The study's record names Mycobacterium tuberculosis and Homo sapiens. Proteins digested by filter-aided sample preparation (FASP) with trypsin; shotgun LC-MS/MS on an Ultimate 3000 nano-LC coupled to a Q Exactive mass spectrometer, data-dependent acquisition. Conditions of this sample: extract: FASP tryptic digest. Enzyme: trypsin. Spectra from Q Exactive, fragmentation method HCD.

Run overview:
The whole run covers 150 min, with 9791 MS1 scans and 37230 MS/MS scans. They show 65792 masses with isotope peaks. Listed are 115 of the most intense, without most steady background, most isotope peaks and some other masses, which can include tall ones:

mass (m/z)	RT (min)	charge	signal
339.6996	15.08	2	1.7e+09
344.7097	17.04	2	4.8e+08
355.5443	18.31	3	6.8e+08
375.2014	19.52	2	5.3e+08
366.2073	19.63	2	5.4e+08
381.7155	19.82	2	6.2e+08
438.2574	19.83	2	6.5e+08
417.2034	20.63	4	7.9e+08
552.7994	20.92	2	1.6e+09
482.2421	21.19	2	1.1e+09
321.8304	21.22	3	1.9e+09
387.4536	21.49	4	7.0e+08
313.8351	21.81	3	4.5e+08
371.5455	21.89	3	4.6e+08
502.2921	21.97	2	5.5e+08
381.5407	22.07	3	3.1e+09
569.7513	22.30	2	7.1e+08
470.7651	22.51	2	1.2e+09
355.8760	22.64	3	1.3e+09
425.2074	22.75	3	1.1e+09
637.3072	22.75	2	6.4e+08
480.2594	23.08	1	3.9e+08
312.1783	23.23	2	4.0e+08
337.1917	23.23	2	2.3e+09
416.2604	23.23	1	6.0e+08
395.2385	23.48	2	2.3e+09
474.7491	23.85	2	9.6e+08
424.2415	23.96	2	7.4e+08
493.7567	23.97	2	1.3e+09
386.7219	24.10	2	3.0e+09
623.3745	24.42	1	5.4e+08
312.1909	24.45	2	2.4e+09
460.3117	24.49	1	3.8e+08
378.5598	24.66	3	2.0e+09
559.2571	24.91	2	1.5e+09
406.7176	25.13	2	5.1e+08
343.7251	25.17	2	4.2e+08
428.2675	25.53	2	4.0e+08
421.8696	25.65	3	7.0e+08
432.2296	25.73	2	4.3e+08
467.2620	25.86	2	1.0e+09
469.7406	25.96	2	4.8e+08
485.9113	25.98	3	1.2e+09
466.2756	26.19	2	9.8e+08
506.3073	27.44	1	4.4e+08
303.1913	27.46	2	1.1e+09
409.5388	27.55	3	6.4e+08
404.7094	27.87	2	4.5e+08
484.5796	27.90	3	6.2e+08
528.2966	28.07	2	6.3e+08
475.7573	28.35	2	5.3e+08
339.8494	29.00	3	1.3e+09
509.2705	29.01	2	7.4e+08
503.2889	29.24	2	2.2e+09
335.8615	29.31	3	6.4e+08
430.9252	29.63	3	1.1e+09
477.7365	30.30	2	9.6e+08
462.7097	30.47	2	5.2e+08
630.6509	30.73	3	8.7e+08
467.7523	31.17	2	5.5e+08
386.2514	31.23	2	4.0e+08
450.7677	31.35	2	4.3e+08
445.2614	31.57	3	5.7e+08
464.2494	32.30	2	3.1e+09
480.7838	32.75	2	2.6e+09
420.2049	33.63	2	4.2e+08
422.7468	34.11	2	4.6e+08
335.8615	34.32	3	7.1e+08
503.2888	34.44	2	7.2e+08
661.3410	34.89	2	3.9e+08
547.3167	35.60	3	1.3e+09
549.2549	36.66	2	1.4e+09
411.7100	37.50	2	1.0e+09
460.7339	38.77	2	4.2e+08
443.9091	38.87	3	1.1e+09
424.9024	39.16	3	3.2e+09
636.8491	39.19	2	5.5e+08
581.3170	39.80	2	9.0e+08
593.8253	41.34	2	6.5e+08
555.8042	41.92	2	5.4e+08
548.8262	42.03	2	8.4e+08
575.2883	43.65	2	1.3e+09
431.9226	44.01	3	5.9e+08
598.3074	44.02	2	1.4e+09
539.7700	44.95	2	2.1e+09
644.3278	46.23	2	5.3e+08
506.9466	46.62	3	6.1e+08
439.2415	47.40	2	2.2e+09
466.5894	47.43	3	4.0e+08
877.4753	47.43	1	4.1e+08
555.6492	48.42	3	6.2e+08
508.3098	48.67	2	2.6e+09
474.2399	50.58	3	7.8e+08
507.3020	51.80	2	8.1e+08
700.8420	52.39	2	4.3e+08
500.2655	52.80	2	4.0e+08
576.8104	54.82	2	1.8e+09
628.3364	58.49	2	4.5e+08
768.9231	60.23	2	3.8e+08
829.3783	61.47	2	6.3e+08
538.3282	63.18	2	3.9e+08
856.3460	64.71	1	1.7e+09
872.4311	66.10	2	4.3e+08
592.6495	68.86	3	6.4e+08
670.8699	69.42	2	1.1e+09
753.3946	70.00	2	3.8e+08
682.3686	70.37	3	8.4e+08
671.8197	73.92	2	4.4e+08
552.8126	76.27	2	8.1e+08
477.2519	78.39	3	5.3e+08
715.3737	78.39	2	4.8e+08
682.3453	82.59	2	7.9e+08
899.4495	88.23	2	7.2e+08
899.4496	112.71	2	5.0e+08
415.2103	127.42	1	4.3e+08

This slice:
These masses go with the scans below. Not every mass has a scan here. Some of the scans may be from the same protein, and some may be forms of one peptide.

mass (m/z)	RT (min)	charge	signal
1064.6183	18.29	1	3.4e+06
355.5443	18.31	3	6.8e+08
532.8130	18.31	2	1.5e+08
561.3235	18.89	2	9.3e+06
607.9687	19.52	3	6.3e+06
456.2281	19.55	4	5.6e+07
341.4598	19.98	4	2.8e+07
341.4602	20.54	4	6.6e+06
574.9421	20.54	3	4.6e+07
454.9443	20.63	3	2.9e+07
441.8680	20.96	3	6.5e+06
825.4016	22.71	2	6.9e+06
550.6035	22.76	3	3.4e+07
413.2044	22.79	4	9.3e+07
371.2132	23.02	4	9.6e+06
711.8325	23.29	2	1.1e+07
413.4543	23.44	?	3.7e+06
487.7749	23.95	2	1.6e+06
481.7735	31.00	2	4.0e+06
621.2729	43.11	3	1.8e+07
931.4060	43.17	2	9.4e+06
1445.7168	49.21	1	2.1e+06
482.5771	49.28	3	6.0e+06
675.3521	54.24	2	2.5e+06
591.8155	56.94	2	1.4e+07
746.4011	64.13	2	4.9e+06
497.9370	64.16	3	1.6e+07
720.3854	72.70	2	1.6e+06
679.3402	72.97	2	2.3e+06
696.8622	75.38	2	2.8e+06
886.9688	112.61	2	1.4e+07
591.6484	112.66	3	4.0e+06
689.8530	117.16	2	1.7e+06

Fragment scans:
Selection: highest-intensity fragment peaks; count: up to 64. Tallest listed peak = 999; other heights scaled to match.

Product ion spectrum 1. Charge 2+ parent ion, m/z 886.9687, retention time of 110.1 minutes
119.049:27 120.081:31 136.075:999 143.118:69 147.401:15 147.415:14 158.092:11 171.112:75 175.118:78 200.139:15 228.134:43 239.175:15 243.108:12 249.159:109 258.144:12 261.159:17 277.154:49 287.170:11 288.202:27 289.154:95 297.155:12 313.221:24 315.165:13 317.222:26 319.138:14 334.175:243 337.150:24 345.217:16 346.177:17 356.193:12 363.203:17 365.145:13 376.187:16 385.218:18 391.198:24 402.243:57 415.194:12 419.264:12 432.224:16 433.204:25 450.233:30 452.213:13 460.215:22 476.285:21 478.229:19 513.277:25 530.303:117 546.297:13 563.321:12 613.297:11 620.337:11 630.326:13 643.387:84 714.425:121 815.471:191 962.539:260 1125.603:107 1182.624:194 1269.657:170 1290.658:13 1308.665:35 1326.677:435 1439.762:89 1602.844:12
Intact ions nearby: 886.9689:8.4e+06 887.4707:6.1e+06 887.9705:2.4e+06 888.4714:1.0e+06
Interpretation: GLYLGSGYFTAIQNLR (almost certain)
Protein: Lactotransferrin (LTF, P02788)
Assigned peaks: 175.118: y1 | 288.202: y2 | 402.243: y3 | 530.303: y4 | 643.387: y5 | 714.425: y6 | 815.471: y7 | 962.539: y8 | 1125.603: y9 | 1182.624: y10 | 1269.657: y11 | 1326.677: y12 | 1439.762: y13 | 171.112: b2 | 334.175: b3 | 158.092: y1-NH3 | 385.218: y3-NH3 | 513.277: y4-NH3 | 1308.665: y12-H2O | 630.326: b7-H2O | 143.118: a2 | 200.139: NL-CO internal | 228.134: NL internal | 243.108: QN internal | 249.159: LY-CO internal | 258.144: LGS internal | 277.154: LY internal | 315.165: LGSG internal | 356.193: IQN internal | 365.145: GSGY internal | 120.081: imm(F) | 136.075: imm(Y)

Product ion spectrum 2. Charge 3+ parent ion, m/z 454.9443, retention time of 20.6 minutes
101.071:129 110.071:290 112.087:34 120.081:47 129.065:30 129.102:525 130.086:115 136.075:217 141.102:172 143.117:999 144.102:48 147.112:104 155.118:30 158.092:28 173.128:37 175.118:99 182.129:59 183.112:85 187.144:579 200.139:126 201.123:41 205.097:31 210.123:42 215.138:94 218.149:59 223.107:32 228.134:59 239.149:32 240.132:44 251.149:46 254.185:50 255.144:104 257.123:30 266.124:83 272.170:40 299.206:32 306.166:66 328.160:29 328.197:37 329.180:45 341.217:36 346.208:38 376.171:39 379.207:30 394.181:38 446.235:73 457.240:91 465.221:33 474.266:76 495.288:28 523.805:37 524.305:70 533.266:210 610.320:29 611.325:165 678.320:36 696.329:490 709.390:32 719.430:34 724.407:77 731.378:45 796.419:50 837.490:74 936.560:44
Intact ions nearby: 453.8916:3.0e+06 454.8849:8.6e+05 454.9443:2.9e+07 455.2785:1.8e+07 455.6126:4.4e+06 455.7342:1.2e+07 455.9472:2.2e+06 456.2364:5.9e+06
Interpretation: (+57.02)-LKQVLLHQQAK (about even); else LK(+57.02)QVLLHQQAK (less likely)
Positional isomers that this scan does not fully resolve.
Protein: Lactotransferrin (LTF, P02788), if the peptide is right
Assigned peaks under the best match: 147.112: y1 | 218.149: y2 | 346.208: y3 | 474.266: y4 | 611.325: y5 | 306.166: y5++ | 724.407: y6 | 837.490: y7 | 936.560: y8 | 299.206: b2 | 129.102: y1-H2O | 130.086: y1-NH3 | 200.139: y2-H2O | 201.123: y2-NH3 | 328.197: y3-H2O | 329.180: y3-NH3 | 457.240: y4-NH3 | 524.305: y9-NH3++ | 141.102: b2-H2O++ | 143.117: a1 | 328.160: QQA internal | 341.217: QVL internal | 379.207: LHQ internal | 394.181: HQQ internal | 465.221: HQQA internal | 101.071: imm(Q) | 110.071: imm(H)

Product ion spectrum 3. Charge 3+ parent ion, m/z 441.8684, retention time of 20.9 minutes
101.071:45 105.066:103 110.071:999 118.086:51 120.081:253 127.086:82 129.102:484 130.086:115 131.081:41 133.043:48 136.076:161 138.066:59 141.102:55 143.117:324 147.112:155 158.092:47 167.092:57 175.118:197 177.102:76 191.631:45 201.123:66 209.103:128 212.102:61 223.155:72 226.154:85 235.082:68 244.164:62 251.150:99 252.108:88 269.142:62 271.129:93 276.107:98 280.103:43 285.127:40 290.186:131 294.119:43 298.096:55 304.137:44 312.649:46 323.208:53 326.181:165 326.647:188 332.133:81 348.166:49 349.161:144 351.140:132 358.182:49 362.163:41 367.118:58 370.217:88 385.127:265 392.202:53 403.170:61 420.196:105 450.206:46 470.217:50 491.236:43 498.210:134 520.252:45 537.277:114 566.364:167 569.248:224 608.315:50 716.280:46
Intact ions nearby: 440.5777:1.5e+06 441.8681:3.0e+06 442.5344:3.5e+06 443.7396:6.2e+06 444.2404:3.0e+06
Interpretation: SC(+57.02)HLAM(+15.99)APNHAV (almost certain)
Protein: Lactotransferrin (LTF, P02788)
Assigned peaks: 118.086: y1 | 326.181: y3 | 537.277: y5 | 269.142: y5++ | 608.315: y6 | 385.127: b3 | 498.210: b4 | 569.248: b5 | 285.127: b5++ | 716.280: b6 | 212.102: y4-NH3++ | 520.252: y5-NH3 | 367.118: b3-H2O | 470.217: a4 | 349.161: PNH internal | 420.196: APNH internal | 110.071: imm(H) | 133.043: imm(C(cam))

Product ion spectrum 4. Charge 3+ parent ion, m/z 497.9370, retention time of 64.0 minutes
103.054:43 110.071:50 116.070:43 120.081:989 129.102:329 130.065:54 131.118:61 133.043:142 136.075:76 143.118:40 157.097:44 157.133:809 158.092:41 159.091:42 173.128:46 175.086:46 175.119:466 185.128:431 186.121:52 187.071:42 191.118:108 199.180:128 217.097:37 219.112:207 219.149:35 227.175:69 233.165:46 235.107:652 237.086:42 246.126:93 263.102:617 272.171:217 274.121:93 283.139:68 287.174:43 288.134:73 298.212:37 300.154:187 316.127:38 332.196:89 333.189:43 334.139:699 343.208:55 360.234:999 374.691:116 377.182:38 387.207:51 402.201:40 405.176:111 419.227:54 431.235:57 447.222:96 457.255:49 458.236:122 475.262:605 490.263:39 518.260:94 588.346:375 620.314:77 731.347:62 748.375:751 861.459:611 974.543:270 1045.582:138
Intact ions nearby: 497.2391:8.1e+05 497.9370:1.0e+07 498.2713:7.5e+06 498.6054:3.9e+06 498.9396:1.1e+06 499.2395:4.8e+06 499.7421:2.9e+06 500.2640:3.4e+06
Interpretation: LADFALLC(+57.02)LDGKR (almost certain)
Protein: Lactotransferrin (LTF, P02788)
Assigned peaks: 175.119: y1 | 360.234: y3 | 475.262: y4 | 588.346: y5 | 748.375: y6 | 374.691: y6++ | 861.459: y7 | 431.235: y7++ | 974.543: y8 | 1045.582: y9 | 185.128: b2 | 300.154: b3 | 447.222: b4 | 518.260: b5 | 158.092: y1-NH3 | 343.208: y3-NH3 | 457.255: y4-H2O | 458.236: y4-NH3 | 731.347: y6-NH3 | 157.133: a2 | 419.227: a4 | 490.263: a5 | 187.071: AD internal | 191.118: FA-CO internal | 199.180: LL-CO internal | 219.112: FA internal | 227.175: LL internal | 235.107: DF-CO internal | 246.126: LC(+57.02)-CO internal | 263.102: DF internal | 274.121: LC(+57.02) internal | 298.212: ALL internal | 332.196: FAL internal | 334.139: ADF internal | 387.207: LLC(+57.02) internal | 405.176: ADFA internal | 120.081: imm(F) | 133.043: imm(C(cam))

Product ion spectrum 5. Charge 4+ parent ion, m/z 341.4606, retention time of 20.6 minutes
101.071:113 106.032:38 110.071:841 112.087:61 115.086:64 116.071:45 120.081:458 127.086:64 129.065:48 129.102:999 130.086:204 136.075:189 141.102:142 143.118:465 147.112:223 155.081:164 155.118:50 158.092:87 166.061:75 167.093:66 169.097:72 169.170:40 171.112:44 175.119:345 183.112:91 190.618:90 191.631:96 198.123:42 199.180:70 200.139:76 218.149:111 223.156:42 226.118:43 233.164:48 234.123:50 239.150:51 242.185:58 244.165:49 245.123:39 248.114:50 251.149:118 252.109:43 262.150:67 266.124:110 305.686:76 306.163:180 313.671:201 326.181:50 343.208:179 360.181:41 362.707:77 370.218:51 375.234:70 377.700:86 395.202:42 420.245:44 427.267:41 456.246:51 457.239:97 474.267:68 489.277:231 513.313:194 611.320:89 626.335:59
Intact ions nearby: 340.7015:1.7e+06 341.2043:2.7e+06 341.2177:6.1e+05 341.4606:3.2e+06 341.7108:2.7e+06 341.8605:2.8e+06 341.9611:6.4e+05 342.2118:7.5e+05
Interpretation: (+57.02)-LKQVLLHQQAK (more likely than not)
Protein: Lactotransferrin (LTF, P02788), if the peptide is right
Assigned peaks: 147.112: y1 | 218.149: y2 | 474.267: y4 | 611.320: y5 | 306.163: y5++ | 362.707: y6++ | 171.112: b1 | 427.267: b3 | 129.102: y1-H2O | 130.086: y1-NH3 | 200.139: y2-H2O | 457.239: y4-NH3 | 141.102: b2-H2O++ | 143.118: a1 | 101.071: imm(Q) | 110.071: imm(H)

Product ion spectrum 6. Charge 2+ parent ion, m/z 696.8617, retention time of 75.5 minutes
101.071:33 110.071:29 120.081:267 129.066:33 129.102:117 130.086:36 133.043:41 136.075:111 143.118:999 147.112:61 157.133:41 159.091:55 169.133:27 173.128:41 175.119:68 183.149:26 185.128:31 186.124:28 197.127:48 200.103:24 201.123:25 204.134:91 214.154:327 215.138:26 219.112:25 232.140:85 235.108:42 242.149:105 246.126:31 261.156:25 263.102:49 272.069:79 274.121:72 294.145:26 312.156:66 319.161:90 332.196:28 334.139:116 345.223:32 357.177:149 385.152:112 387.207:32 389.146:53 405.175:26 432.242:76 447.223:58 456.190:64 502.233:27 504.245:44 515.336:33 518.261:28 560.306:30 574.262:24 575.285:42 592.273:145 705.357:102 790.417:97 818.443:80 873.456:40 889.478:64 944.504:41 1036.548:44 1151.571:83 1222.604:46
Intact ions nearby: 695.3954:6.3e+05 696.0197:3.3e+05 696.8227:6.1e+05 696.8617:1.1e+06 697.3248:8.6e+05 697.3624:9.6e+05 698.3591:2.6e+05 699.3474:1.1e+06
Interpretation: (+57.02)-LADFALLC(+57.02)LDGK (highly likely)
Protein: Lactotransferrin (LTF, P02788)
Assigned peaks: 147.112: y1 | 204.134: y2 | 319.161: y3 | 432.242: y4 | 592.273: y5 | 705.357: y6 | 818.443: y7 | 889.478: y8 | 1036.548: y9 | 1151.571: y10 | 1222.604: y11 | 242.149: b2 | 357.177: b3 | 504.245: b4 | 575.285: b5 | 129.102: y1-H2O | 130.086: y1-NH3 | 186.124: y2-H2O | 574.262: y5-H2O | 143.118: a1 | 214.154: a2 | 157.133: AL-CO internal | 185.128: AL internal | 219.112: FA internal | 235.108: DF-CO internal | 246.126: LC(+57.02)-CO internal | 263.102: DF internal | 274.121: LC(+57.02) internal | 332.196: FAL internal | 334.139: ADF internal | 387.207: LLC(+57.02) internal | 389.146: C(+57.02)LD internal | 405.175: ADFA internal | 447.223: DFAL internal | 502.233: LC(+57.02)LD internal | 120.081: imm(F) | 133.043: imm(C(cam))

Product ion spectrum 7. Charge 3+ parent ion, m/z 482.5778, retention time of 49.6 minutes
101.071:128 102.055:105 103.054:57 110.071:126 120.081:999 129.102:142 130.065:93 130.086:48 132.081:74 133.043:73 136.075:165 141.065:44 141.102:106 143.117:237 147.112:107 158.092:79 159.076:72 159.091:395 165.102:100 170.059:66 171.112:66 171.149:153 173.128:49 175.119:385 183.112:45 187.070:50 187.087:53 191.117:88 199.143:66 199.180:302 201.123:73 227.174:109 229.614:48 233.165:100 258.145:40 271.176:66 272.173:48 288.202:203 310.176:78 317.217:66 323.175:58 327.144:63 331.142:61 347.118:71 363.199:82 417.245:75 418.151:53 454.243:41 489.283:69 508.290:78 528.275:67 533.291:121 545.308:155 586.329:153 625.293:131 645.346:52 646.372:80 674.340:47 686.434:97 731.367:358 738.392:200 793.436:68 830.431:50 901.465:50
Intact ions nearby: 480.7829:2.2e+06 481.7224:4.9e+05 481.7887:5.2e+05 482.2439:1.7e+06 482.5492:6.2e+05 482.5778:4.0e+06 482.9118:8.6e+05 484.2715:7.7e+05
Interpretation: VVWC(+57.02)AVGEQELR (almost certain)
Protein: Lactotransferrin (LTF, P02788)
Assigned peaks: 175.119: y1 | 288.202: y2 | 417.245: y3 | 545.308: y4 | 674.340: y5 | 731.367: y6 | 830.431: y7 | 901.465: y8 | 199.143: b2 | 158.092: y1-NH3 | 271.176: y2-NH3 | 528.275: y4-NH3 | 171.149: a2 | 331.142: C(+57.02)AV internal | 418.151: WC(+57.02)A internal | 101.071: imm(Q) | 102.055: imm(E) | 133.043: imm(C(cam)) | 159.091: imm(W)

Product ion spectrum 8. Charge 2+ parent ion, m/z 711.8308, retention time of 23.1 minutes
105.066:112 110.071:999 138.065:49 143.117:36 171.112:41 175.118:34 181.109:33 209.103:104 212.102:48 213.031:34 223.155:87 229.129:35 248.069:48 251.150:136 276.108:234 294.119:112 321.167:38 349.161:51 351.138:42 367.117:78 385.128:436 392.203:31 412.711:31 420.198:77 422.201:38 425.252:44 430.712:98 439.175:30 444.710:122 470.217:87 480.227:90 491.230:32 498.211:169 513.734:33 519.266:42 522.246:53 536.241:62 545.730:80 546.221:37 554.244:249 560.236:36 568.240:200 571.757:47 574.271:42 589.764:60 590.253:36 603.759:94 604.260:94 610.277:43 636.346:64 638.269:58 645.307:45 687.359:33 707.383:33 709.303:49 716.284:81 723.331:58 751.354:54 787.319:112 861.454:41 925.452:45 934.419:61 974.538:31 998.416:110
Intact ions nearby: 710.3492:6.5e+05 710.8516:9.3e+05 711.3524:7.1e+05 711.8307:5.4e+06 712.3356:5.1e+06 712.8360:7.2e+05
Against scan 3, this peptide measures about 99.06 Da heavier. Recurring here: scan 3's b3, b4 and b6. Shifted by that mass: that scan's y3 to 425.252 (y4 here), y5 to 636.346 (y6 here), y6 to 707.383 (y7 here).
Interpretation: SC(+57.02)HLAM(+15.99)APNHAVV (almost certain)
Protein: Lactotransferrin (LTF, P02788)
Assigned peaks: 425.252: y4 | 636.346: y6 | 707.383: y7 | 925.452: y9 | 248.069: b2 | 385.128: b3 | 498.211: b4 | 716.284: b6 | 787.319: b7 | 998.416: b9 | 568.240: b10++ | 603.759: b11++ | 861.454: y9-CH4SO | 974.538: y10-CH4SO | 367.117: b3-H2O | 934.419: b9-CH4SO | 470.217: a4 | 143.117: AV-CO internal | 171.112: AV internal | 181.109: HA-CO internal | 209.103: HA internal | 212.102: PN internal | 223.155: HL-CO internal | 251.150: HL internal | 349.161: PNH internal | 420.198: APNH internal | 519.266: PNHAV internal | 110.071: imm(H) | 604.260: b11++ isotope

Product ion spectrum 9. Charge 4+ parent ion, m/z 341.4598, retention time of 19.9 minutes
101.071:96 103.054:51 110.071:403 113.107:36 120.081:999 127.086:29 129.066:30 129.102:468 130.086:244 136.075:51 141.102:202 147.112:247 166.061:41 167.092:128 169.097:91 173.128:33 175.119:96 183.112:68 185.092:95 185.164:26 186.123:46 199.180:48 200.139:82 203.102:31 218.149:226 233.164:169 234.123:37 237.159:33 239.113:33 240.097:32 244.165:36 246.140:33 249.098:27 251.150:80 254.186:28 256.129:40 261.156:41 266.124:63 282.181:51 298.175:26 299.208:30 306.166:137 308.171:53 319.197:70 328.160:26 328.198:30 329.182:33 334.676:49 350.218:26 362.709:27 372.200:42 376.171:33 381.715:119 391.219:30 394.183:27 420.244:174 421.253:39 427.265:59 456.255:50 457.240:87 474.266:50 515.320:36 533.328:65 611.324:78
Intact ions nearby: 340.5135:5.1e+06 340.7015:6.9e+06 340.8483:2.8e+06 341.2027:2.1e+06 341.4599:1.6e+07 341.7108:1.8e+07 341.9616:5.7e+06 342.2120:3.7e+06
Interpretation: (+57.02)-LKQVLLHQQAK (more likely than not); else LK(+57.02)QVLLHQQAK (less likely)
Positional isomers that this scan does not fully resolve.
Protein: Lactotransferrin (LTF, P02788), if the peptide is right
Assigned peaks under the best match: 147.112: y1 | 218.149: y2 | 474.266: y4 | 611.324: y5 | 306.166: y5++ | 362.709: y6++ | 299.208: b2 | 427.265: b3 | 129.102: y1-H2O | 130.086: y1-NH3 | 200.139: y2-H2O | 328.198: y3-H2O | 329.182: y3-NH3 | 456.255: y4-H2O | 457.240: y4-NH3 | 282.181: b2-NH3 | 141.102: b2-H2O++ | 328.160: QQA internal | 394.183: HQQ internal | 101.071: imm(Q) | 110.071: imm(H)

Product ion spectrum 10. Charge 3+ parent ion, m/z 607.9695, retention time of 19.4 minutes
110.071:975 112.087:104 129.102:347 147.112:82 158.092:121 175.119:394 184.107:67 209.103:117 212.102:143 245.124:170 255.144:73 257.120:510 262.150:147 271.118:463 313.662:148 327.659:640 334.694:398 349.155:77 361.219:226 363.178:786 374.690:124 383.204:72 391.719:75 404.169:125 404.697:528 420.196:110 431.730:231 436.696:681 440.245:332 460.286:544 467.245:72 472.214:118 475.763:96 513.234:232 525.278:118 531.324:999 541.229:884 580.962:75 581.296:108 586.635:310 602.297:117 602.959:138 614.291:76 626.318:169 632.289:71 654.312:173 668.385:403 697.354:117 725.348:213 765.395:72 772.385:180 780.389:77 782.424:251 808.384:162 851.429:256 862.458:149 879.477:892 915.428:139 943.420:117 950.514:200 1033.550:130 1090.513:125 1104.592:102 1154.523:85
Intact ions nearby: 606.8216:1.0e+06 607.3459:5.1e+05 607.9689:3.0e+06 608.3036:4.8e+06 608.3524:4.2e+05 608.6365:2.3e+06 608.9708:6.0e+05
Interpretation: RSC(+57.02)HLAM(+15.99)APNHAVVSR (almost certain)
Protein: Lactotransferrin (LTF, P02788)
Assigned peaks: 175.119: y1 | 262.150: y2 | 361.219: y3 | 460.286: y4 | 531.324: y5 | 668.385: y6 | 334.694: y6++ | 782.424: y7 | 391.719: y7++ | 879.477: y8 | 440.245: y8++ | 950.514: y9 | 475.763: y9++ | 404.169: b3 | 541.229: b4 | 271.118: b4++ | 654.312: b5 | 327.659: b5++ | 725.348: b6 | 363.178: b6++ | 436.696: b7++ | 943.420: b8 | 472.214: b8++ | 1154.523: b10 | 158.092: y1-NH3 | 245.124: y2-NH3 | 765.395: y7-NH3 | 383.204: y7-NH3++ | 862.458: y8-NH3 | 431.730: y8-NH3++ | 467.245: y9-NH3++ | 1033.550: y10-CH4SO | 1104.592: y11-CH4SO | 808.384: b7-CH4SO | 1090.513: b10-CH4SO | 513.234: a4 | 626.318: a5 | 697.354: a6 | 915.428: a8 | 586.635: prec-CH4SO+++ | 602.297: prec-NH3+++ | 184.107: PN-CO internal | 209.103: HA internal | 212.102: PN internal | 420.196: APNH internal | 110.071: imm(H) | 112.087: imm(R-NH3)

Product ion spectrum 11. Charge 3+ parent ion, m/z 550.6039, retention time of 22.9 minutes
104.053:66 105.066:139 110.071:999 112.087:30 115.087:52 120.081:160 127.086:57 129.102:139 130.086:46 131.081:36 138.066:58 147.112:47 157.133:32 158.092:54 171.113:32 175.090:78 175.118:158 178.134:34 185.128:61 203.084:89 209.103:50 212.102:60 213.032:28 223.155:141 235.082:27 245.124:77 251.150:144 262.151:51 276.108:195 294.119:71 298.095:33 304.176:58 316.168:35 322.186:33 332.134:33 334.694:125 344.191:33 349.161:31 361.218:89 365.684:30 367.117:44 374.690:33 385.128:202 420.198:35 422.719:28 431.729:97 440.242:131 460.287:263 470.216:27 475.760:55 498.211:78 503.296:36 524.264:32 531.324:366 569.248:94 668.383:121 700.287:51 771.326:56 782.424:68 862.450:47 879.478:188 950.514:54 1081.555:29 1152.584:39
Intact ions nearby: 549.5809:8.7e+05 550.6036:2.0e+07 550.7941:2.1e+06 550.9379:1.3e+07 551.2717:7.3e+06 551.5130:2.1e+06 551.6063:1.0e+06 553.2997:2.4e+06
Compared with scan 10, this peptide measures about 172.10 Da lighter. Recurring here: that scan's y5, y6, y6++, y7, y8, y8++, y9 and y9++. Shifted by that mass: scan 10's b8 to 771.326 (b7 here).
Interpretation: SC(+57.02)HLAMAPNHAVVSR (almost certain)
Protein: Lactotransferrin (LTF, P02788)
Assigned peaks: 175.118: y1 | 262.151: y2 | 361.218: y3 | 460.287: y4 | 531.324: y5 | 668.383: y6 | 334.694: y6++ | 782.424: y7 | 879.478: y8 | 440.242: y8++ | 950.514: y9 | 475.760: y9++ | 1081.555: y10 | 1152.584: y11 | 385.128: b3 | 498.211: b4 | 569.248: b5 | 700.287: b6 | 771.326: b7 | 158.092: y1-NH3 | 245.124: y2-NH3 | 344.191: y3-NH3 | 862.450: y8-NH3 | 431.729: y8-NH3++ | 367.117: b3-H2O | 470.216: a4 | 157.133: LA-CO internal | 171.113: AV internal | 175.090: AM-CO internal | 185.128: LA internal | 203.084: AM internal | 209.103: HA internal | 212.102: PN internal | 223.155: HL-CO internal | 251.150: HL internal | 298.095: C(+57.02)H internal | 316.168: LAM internal | 322.186: HLA internal | 349.161: PNH internal | 420.198: APNH internal | 104.053: imm(M) | 110.071: imm(H) | 112.087: imm(R-NH3)

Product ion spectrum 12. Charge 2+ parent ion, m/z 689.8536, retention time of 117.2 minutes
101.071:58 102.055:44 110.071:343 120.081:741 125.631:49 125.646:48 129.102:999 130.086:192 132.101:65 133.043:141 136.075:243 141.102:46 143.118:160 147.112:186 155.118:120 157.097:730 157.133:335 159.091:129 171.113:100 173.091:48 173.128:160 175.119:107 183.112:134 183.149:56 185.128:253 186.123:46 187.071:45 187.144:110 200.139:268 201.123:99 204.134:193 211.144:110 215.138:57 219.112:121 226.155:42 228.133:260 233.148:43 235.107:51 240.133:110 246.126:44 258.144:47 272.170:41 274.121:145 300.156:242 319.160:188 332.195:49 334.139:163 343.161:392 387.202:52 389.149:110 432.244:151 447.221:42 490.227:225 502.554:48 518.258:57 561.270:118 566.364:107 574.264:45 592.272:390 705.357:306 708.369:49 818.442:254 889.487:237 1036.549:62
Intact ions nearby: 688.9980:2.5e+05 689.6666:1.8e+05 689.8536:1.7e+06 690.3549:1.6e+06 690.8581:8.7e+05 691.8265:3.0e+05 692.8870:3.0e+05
Against scan 6, this peptide measures about 14.02 Da lighter. Recurring here: scan 6's y2, y3, y4, y5, y6, y7, y8 and y9. Moved by the same mass: scan 6's b2 to 228.133, b3 to 343.161, b4 to 490.227, b5 to 561.270.
Interpretation: (+43.01)-LADFALLC(+57.02)LDGK (highly likely)
Protein: Lactotransferrin (LTF, P02788)
Assigned peaks: 147.112: y1 | 204.134: y2 | 319.160: y3 | 432.244: y4 | 592.272: y5 | 705.357: y6 | 818.442: y7 | 889.487: y8 | 1036.549: y9 | 157.097: b1 | 228.133: b2 | 343.161: b3 | 490.227: b4 | 561.270: b5 | 130.086: y1-NH3 | 186.123: y2-H2O | 574.264: y5-H2O | 129.102: a1 | 200.139: a2 | 157.133: AL-CO internal | 185.128: AL internal | 187.071: AD internal | 219.112: FA internal | 246.126: LC(+57.02)-CO internal | 274.121: LC(+57.02) internal | 332.195: FAL internal | 334.139: ADF internal | 389.149: C(+57.02)LD internal | 447.221: DFAL internal | 120.081: imm(F) | 133.043: imm(C(cam))

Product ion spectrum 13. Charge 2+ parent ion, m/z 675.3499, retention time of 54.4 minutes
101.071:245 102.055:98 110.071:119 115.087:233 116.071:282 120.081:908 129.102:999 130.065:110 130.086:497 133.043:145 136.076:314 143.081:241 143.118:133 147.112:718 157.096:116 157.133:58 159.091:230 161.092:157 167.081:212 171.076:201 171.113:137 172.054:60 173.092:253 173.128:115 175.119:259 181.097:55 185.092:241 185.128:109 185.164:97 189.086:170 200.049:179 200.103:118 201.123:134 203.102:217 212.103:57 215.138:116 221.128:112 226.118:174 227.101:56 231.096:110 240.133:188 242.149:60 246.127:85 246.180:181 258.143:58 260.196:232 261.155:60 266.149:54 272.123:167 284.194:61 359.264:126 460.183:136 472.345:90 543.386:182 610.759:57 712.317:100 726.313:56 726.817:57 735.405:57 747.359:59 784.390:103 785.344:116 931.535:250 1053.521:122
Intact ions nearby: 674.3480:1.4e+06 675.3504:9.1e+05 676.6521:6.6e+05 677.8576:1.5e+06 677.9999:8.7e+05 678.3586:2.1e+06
Interpretation: STTEDC(+57.02)IALVLK (almost certain)
Protein: Lactotransferrin (LTF, P02788)
Assigned peaks: 147.112: y1 | 260.196: y2 | 359.264: y3 | 472.345: y4 | 543.386: y5 | 189.086: b2 | 129.102: y1-H2O | 130.086: y1-NH3 | 171.076: b2-H2O | 272.123: b3-H2O | 161.092: a2 | 284.194: ALV internal | 460.183: DC(+57.02)IA internal | 102.055: imm(E) | 133.043: imm(C(cam))

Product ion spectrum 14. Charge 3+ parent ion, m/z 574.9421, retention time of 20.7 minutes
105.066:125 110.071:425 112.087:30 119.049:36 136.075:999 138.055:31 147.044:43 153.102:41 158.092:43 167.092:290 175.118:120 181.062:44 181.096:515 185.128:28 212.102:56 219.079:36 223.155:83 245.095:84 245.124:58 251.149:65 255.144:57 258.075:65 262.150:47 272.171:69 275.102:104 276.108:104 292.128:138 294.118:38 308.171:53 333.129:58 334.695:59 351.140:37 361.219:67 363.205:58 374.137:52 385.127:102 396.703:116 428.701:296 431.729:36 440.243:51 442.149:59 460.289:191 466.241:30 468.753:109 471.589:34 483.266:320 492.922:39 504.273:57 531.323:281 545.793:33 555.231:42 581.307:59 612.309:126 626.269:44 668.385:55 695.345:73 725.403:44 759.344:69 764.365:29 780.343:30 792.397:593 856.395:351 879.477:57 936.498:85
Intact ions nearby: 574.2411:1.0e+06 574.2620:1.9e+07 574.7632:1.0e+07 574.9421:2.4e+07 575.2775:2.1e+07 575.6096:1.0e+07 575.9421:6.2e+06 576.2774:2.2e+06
Interpretation: SC(+57.02)H(+57.02)LAM(+15.99)APNHAVVSR (about even); else (+57.02)-SC(+57.02)HLAM(+15.99)APNHAVVSR (less likely)
Positional isomers that this scan does not fully resolve.
Protein: Lactotransferrin (LTF, P02788), if the peptide is right
Assigned peaks under the best match: 175.118: y1 | 262.150: y2 | 361.219: y3 | 460.289: y4 | 531.323: y5 | 668.385: y6 | 334.695: y6++ | 879.477: y8 | 440.243: y8++ | 442.149: b3 | 555.231: b4 | 626.269: b5 | 158.092: y1-NH3 | 245.124: y2-NH3 | 431.729: y8-NH3++ | 780.343: b7-CH4SO | 308.171: HAV internal | 110.071: imm(H) | 112.087: imm(R-NH3)

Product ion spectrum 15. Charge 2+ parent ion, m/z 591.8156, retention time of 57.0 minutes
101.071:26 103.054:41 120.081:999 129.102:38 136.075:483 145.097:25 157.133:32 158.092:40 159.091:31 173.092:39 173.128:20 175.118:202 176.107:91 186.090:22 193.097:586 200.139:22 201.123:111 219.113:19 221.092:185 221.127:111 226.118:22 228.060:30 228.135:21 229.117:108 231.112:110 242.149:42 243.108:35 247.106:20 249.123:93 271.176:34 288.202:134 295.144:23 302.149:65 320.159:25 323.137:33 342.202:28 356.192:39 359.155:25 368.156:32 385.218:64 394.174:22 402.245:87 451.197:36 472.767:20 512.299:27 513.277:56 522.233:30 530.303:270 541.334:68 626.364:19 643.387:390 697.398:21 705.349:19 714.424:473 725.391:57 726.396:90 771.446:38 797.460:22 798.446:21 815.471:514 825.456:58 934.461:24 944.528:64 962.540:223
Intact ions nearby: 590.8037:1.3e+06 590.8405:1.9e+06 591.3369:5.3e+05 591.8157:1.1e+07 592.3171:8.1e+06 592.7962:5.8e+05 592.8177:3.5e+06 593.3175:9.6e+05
Compared with scan 1, the neutral mass is about 590.31 Da lighter. The peaks in common include that scan's y1, y2, y3, y4, y5, y6, y7 and y8.
Interpretation: GYFTAIQNLR (almost certain)
Protein: Lactotransferrin (LTF, P02788)
Assigned peaks: 175.118: y1 | 288.202: y2 | 402.245: y3 | 530.303: y4 | 643.387: y5 | 714.424: y6 | 815.471: y7 | 962.540: y8 | 221.092: b2 | 368.156: b3 | 158.092: y1-NH3 | 271.176: y2-NH3 | 385.218: y3-NH3 | 513.277: y4-NH3 | 626.364: y5-NH3 | 697.398: y6-NH3 | 797.460: y7-H2O | 798.446: y7-NH3 | 944.528: y8-H2O | 472.767: y8-H2O++ | 451.197: b4-H2O | 522.233: b5-H2O | 193.097: a2 | 145.097: TA-CO internal | 173.092: TA internal | 200.139: NL-CO internal | 221.127: FT-CO internal | 228.135: NL internal | 231.112: FT-H2O internal | 242.149: IQ internal | 243.108: QN internal | 249.123: FT internal | 302.149: FTA-H2O internal | 320.159: FTA internal | 356.192: IQN internal | 101.071: imm(Q) | 120.081: imm(F) | 136.075: imm(Y)

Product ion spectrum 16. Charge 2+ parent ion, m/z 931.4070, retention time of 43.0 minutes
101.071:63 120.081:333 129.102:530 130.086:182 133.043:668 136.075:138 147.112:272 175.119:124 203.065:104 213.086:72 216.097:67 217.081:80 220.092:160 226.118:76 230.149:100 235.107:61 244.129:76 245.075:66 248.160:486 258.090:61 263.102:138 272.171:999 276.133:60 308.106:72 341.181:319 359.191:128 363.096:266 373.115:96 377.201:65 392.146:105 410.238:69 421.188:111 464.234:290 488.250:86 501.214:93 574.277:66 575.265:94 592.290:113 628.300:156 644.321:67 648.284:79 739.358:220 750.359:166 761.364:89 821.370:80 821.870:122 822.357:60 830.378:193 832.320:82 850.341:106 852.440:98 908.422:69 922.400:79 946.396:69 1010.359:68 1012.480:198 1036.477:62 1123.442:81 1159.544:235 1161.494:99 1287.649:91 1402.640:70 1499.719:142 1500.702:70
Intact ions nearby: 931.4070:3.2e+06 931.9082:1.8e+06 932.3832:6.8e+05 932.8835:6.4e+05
Interpretation: SDC(+57.02)PDKFC(+57.02)LFQSETK (almost certain)
Protein: Lactotransferrin (LTF, P02788)
Assigned peaks: 147.112: y1 | 248.160: y2 | 377.201: y3 | 464.234: y4 | 592.290: y5 | 739.358: y6 | 852.440: y7 | 1012.480: y8 | 1159.544: y9 | 1287.649: y10 | 644.321: y10++ | 1402.640: y11 | 1499.719: y12 | 750.359: y12++ | 830.378: y13++ | 203.065: b2 | 363.096: b3 | 850.341: b7 | 1010.359: b8 | 1123.442: b9 | 129.102: y1-H2O | 130.086: y1-NH3 | 230.149: y2-H2O | 359.191: y3-H2O | 574.277: y5-H2O | 575.265: y5-NH3 | 821.370: y13-H2O++ | 821.870: y13-NH3++ | 832.320: b7-H2O | 922.400: prec-H2O++ | 213.086: PD internal | 216.097: QS internal | 217.081: SE internal | 244.129: DK internal | 258.090: C(+57.02)P internal | 276.133: FQ internal | 308.106: FC(+57.02) internal | 341.181: PDK internal | 373.115: DC(+57.02)P internal | 421.188: FC(+57.02)L internal | 488.250: PDKF internal | 501.214: C(+57.02)PDK internal | 761.364: PDKFC(+57.02)L internal | 101.071: imm(Q) | 120.081: imm(F) | 133.043: imm(C(cam))

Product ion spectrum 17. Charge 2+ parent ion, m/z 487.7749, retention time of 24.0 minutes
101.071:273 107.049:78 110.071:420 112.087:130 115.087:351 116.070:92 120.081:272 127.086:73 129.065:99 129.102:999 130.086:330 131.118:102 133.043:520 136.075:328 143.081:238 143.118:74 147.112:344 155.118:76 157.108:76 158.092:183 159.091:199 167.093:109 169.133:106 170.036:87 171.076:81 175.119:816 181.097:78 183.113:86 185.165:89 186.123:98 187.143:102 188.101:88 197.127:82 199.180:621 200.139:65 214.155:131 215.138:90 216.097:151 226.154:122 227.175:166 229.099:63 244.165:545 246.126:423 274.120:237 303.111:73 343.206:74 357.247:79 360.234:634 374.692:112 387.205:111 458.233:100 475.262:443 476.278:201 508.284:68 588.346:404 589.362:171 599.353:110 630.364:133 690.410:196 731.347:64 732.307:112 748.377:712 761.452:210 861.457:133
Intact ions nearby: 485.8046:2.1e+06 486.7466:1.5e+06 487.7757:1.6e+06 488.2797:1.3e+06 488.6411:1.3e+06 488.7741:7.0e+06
Relative to scan 4, this peptide measures about 517.25 Da lighter. The peaks in common include that scan's y1, y3, y4, y5, y6, y6++ and y7.
Interpretation: LLC(+57.02)LDGKR (almost certain)
Protein: Lactotransferrin (LTF, P02788)
Assigned peaks: 175.119: y1 | 360.234: y3 | 475.262: y4 | 588.346: y5 | 748.377: y6 | 374.692: y6++ | 861.457: y7 | 227.175: b2 | 387.205: b3 | 157.108: y1-H2O | 158.092: y1-NH3 | 343.206: y3-NH3 | 458.233: y4-NH3 | 731.347: y6-NH3 | 199.180: a2 | 112.087: imm(R-NH3) | 133.043: imm(C(cam))

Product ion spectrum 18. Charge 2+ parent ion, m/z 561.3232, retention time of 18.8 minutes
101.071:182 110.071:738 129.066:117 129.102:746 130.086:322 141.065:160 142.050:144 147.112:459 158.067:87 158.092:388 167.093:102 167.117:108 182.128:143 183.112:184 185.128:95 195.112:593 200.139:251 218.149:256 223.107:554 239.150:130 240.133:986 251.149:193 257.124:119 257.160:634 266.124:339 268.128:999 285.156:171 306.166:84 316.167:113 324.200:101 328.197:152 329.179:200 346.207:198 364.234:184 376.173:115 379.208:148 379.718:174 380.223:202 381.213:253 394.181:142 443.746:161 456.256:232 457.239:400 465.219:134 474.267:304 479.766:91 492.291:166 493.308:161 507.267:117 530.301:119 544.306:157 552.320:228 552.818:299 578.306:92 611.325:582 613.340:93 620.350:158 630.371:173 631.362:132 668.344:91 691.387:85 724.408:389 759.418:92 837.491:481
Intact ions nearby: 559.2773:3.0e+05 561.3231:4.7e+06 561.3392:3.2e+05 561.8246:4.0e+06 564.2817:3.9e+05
Interpretation: no reliable match

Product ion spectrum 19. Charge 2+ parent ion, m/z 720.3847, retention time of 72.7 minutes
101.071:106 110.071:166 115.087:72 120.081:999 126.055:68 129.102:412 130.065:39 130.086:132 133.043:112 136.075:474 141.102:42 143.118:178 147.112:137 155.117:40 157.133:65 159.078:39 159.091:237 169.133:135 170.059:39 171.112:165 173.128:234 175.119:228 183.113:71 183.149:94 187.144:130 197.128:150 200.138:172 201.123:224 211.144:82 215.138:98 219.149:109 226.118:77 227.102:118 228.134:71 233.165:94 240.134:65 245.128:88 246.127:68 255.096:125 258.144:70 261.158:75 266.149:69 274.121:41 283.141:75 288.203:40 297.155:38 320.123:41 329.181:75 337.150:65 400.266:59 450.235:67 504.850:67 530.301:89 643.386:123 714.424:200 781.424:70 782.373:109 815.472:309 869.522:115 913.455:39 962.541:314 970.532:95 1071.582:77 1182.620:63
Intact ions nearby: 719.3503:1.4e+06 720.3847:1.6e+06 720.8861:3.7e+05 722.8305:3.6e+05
Against scan 15, this peptide measures about 257.14 Da heavier. Shared peaks include scan 15's y1, y2, y4, y5, y6, y7 and y8.
Interpretation: LGSGYFTAIQNLR (almost certain)
Protein: Lactotransferrin (LTF, P02788)
Assigned peaks: 175.119: y1 | 288.203: y2 | 530.301: y4 | 643.386: y5 | 714.424: y6 | 815.472: y7 | 962.541: y8 | 1182.620: y10 | 171.112: b2 | 258.144: b3 | 240.134: b3-H2O | 297.155: b4-H2O | 143.118: a2 | 200.138: NL-CO internal | 228.134: NL internal | 101.071: imm(Q) | 120.081: imm(F) | 136.075: imm(Y)

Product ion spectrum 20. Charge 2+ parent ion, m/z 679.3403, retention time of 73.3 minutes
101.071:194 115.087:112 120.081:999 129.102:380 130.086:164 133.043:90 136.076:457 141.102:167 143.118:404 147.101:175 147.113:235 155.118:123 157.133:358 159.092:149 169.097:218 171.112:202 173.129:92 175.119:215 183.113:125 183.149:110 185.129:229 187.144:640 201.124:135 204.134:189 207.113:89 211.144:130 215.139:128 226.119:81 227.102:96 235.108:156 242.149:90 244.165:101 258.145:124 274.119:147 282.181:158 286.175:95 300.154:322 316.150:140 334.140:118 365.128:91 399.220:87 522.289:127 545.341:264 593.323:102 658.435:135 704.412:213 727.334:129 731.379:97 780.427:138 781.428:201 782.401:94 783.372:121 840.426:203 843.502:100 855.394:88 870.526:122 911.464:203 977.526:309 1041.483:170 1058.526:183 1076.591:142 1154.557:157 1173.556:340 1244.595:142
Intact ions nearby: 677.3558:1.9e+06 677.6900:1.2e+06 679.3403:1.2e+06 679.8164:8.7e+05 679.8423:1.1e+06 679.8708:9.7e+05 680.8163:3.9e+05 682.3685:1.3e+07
Against scan 4, this peptide measures about 134.12 Da lighter. The peaks in common include that scan's b2 and b3. Shifted by that mass: scan 4's y7 to 727.334 (y6 here), y8 to 840.426 (y7 here), y9 to 911.464 (y8 here).
Interpretation: LADFALLC(+57.02)LDGK plus a sodium ion in place of a proton (+21.982 Da), site not determined (highly likely)
Protein: Lactotransferrin (LTF, P02788)
Assigned peaks: 147.113: y1 | 204.134: y2 | 727.334: y6 | 840.426: y7 | 911.464: y8 | 1058.526: y9 | 1173.556: y10 | 1244.595: y11 | 185.129: b2 | 300.154: b3 | 1154.557: b10 | 129.102: y1-H2O | 130.086: y1-NH3 | 157.133: a2 | 334.140: ADF internal | 120.081: imm(F) | 133.043: imm(C(cam))

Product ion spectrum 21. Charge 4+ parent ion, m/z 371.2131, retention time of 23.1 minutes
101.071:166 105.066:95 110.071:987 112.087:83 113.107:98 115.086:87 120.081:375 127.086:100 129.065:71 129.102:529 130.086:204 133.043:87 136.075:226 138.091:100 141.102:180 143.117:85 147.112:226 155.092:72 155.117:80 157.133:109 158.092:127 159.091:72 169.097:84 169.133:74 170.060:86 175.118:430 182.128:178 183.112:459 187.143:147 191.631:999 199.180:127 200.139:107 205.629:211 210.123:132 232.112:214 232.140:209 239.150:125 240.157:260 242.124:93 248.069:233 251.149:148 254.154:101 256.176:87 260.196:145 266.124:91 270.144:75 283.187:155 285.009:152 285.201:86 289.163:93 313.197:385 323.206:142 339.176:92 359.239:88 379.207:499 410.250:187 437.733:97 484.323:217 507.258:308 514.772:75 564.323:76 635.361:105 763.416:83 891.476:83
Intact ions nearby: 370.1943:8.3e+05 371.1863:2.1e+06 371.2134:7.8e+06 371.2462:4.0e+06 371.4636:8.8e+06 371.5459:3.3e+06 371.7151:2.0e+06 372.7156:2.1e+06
Interpretation: QVLLHQQAK(+57.02)FGR (more likely than not)
Protein: Lactotransferrin (LTF, P02788), if the peptide is right
Assigned peaks: 175.118: y1 | 232.140: y2 | 379.207: y3 | 564.323: y4 | 635.361: y5 | 763.416: y6 | 891.476: y7 | 514.772: y8++ | 158.092: y1-NH3 | 437.733: y7-NH3++ | 210.123: b2-H2O | 323.206: b3-H2O | 101.071: a1 | 200.139: a2 | 110.071: imm(H) | 112.087: imm(R-NH3) | 120.081: imm(F)

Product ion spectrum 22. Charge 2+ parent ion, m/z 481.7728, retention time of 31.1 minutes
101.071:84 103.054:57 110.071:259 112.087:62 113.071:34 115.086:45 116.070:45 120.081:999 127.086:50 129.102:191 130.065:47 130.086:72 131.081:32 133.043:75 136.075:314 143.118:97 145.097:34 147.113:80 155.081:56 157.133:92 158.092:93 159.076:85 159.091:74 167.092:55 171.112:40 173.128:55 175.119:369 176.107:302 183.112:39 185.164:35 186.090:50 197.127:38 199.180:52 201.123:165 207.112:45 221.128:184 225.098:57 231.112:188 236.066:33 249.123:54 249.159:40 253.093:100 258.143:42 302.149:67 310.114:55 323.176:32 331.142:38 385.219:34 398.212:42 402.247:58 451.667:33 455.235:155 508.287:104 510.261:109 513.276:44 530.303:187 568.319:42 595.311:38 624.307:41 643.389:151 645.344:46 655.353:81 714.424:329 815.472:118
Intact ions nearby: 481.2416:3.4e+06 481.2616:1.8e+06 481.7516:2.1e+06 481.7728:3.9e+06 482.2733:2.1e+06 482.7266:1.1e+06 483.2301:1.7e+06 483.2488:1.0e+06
Against scan 15, this peptide measures about 220.09 Da lighter. The peaks in common include scan 15's y1, y3, y4, y5, y6 and y7.
Interpretation: FTAIQNLR (almost certain)
Protein: Lactotransferrin (LTF, P02788)
Assigned peaks: 175.119: y1 | 402.247: y3 | 530.303: y4 | 643.389: y5 | 714.424: y6 | 815.472: y7 | 249.123: b2 | 158.092: y1-NH3 | 385.219: y3-NH3 | 513.276: y4-NH3 | 231.112: b2-H2O | 302.149: b3-H2O | 221.128: a2 | 101.071: imm(Q) | 112.087: imm(R-NH3) | 120.081: imm(F)

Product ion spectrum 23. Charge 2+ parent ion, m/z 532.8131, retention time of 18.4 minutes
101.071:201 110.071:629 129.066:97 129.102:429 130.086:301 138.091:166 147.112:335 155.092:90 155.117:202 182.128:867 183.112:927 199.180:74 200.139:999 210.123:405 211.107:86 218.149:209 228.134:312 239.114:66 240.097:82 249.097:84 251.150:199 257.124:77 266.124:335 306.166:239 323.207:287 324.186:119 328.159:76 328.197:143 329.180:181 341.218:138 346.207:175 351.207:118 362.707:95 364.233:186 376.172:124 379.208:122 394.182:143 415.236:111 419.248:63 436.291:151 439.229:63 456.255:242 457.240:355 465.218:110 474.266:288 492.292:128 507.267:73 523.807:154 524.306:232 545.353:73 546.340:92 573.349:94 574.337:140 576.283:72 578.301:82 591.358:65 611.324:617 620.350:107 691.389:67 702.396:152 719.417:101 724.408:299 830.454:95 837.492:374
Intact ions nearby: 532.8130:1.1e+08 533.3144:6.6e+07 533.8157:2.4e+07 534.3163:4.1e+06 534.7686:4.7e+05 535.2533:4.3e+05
Interpretation: QVLLHQQAK (almost certain)
Protein: Lactotransferrin (LTF, P02788)
Assigned peaks: 147.112: y1 | 218.149: y2 | 346.207: y3 | 474.266: y4 | 611.324: y5 | 306.166: y5++ | 724.408: y6 | 362.707: y6++ | 837.492: y7 | 419.248: y7++ | 228.134: b2 | 341.218: b3 | 591.358: b5 | 719.417: b6 | 129.102: y1-H2O | 130.086: y1-NH3 | 328.197: y3-H2O | 329.180: y3-NH3 | 456.255: y4-H2O | 457.240: y4-NH3 | 210.123: b2-H2O | 211.107: b2-NH3 | 323.207: b3-H2O | 436.291: b4-H2O | 573.349: b5-H2O | 574.337: b5-NH3 | 702.396: b6-NH3 | 351.207: b6-H2O++ | 830.454: b7-NH3 | 415.236: b7-H2O++ | 101.071: a1 | 200.139: a2 | 523.807: prec-H2O++ | 251.150: LH internal | 257.124: QQ internal | 266.124: HQ internal | 328.159: QQA internal | 364.233: LLH internal | 379.208: LHQ internal | 394.182: HQQ internal | 465.218: HQQA internal | 492.292: LLHQ internal | 507.267: LHQQ internal | 110.071: imm(H)

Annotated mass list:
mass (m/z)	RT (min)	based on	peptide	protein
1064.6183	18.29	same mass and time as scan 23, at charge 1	QVLLHQQAK	LTF
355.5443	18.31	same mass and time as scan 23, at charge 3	QVLLHQQAK	LTF
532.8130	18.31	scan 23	QVLLHQQAK	LTF
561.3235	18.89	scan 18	unknown	-
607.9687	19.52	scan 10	RSC(+57.02)HLAM(+15.99)APNHAVVSR	LTF
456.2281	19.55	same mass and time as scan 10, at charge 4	RSC(+57.02)HLAM(+15.99)APNHAVVSR	LTF
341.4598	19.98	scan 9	(+57.02)-LKQVLLHQQAK (uncertain)	LTF, if the peptide is right
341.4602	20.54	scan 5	(+57.02)-LKQVLLHQQAK (uncertain)	LTF, if the peptide is right
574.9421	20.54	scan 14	SC(+57.02)H(+57.02)LAM(+15.99)APNHAVVSR (only a guess)	LTF, if the peptide is right
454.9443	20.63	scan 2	(+57.02)-LKQVLLHQQAK (uncertain)	LTF, if the peptide is right
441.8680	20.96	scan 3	SC(+57.02)HLAM(+15.99)APNHAV	LTF
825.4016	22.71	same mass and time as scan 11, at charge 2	SC(+57.02)HLAMAPNHAVVSR	LTF
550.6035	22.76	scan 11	SC(+57.02)HLAMAPNHAVVSR	LTF
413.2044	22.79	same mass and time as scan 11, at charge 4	SC(+57.02)HLAMAPNHAVVSR	LTF
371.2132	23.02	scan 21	QVLLHQQAK(+57.02)FGR (uncertain)	LTF, if the peptide is right
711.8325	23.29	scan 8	SC(+57.02)HLAM(+15.99)APNHAVV	LTF
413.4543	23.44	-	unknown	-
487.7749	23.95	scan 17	LLC(+57.02)LDGKR	LTF
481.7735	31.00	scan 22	FTAIQNLR	LTF
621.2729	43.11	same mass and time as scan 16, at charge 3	SDC(+57.02)PDKFC(+57.02)LFQSETK	LTF
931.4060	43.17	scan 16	SDC(+57.02)PDKFC(+57.02)LFQSETK	LTF
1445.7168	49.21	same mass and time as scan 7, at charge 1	VVWC(+57.02)AVGEQELR	LTF
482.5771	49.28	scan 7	VVWC(+57.02)AVGEQELR	LTF
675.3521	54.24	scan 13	STTEDC(+57.02)IALVLK	LTF
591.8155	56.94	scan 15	GYFTAIQNLR	LTF
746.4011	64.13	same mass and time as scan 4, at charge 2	LADFALLC(+57.02)LDGKR	LTF
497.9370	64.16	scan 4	LADFALLC(+57.02)LDGKR	LTF
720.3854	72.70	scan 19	LGSGYFTAIQNLR	LTF
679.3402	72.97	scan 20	LADFALLC(+57.02)LDGK with a sodium ion in place of a proton (+21.982 Da); the site is not settled	LTF
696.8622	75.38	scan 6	(+57.02)-LADFALLC(+57.02)LDGK	LTF
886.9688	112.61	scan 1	GLYLGSGYFTAIQNLR	LTF
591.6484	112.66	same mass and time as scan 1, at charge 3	GLYLGSGYFTAIQNLR	LTF
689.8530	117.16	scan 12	(+43.01)-LADFALLC(+57.02)LDGK	LTF

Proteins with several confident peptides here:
- Scans 1, 3, 4, 6, 7, 8, 10, 11, 12, 13, 15, 16, 17, 19, 20, 22 and 23: 15 peptides of Lactotransferrin (LTF, P02788). These scans cover residues 336-351, 364-375, 394-405, 587-599, 606-621, 630-638 and 644-658 of its 710 residues. Scans 2, 5, 9, 14 and 21 may belong here too.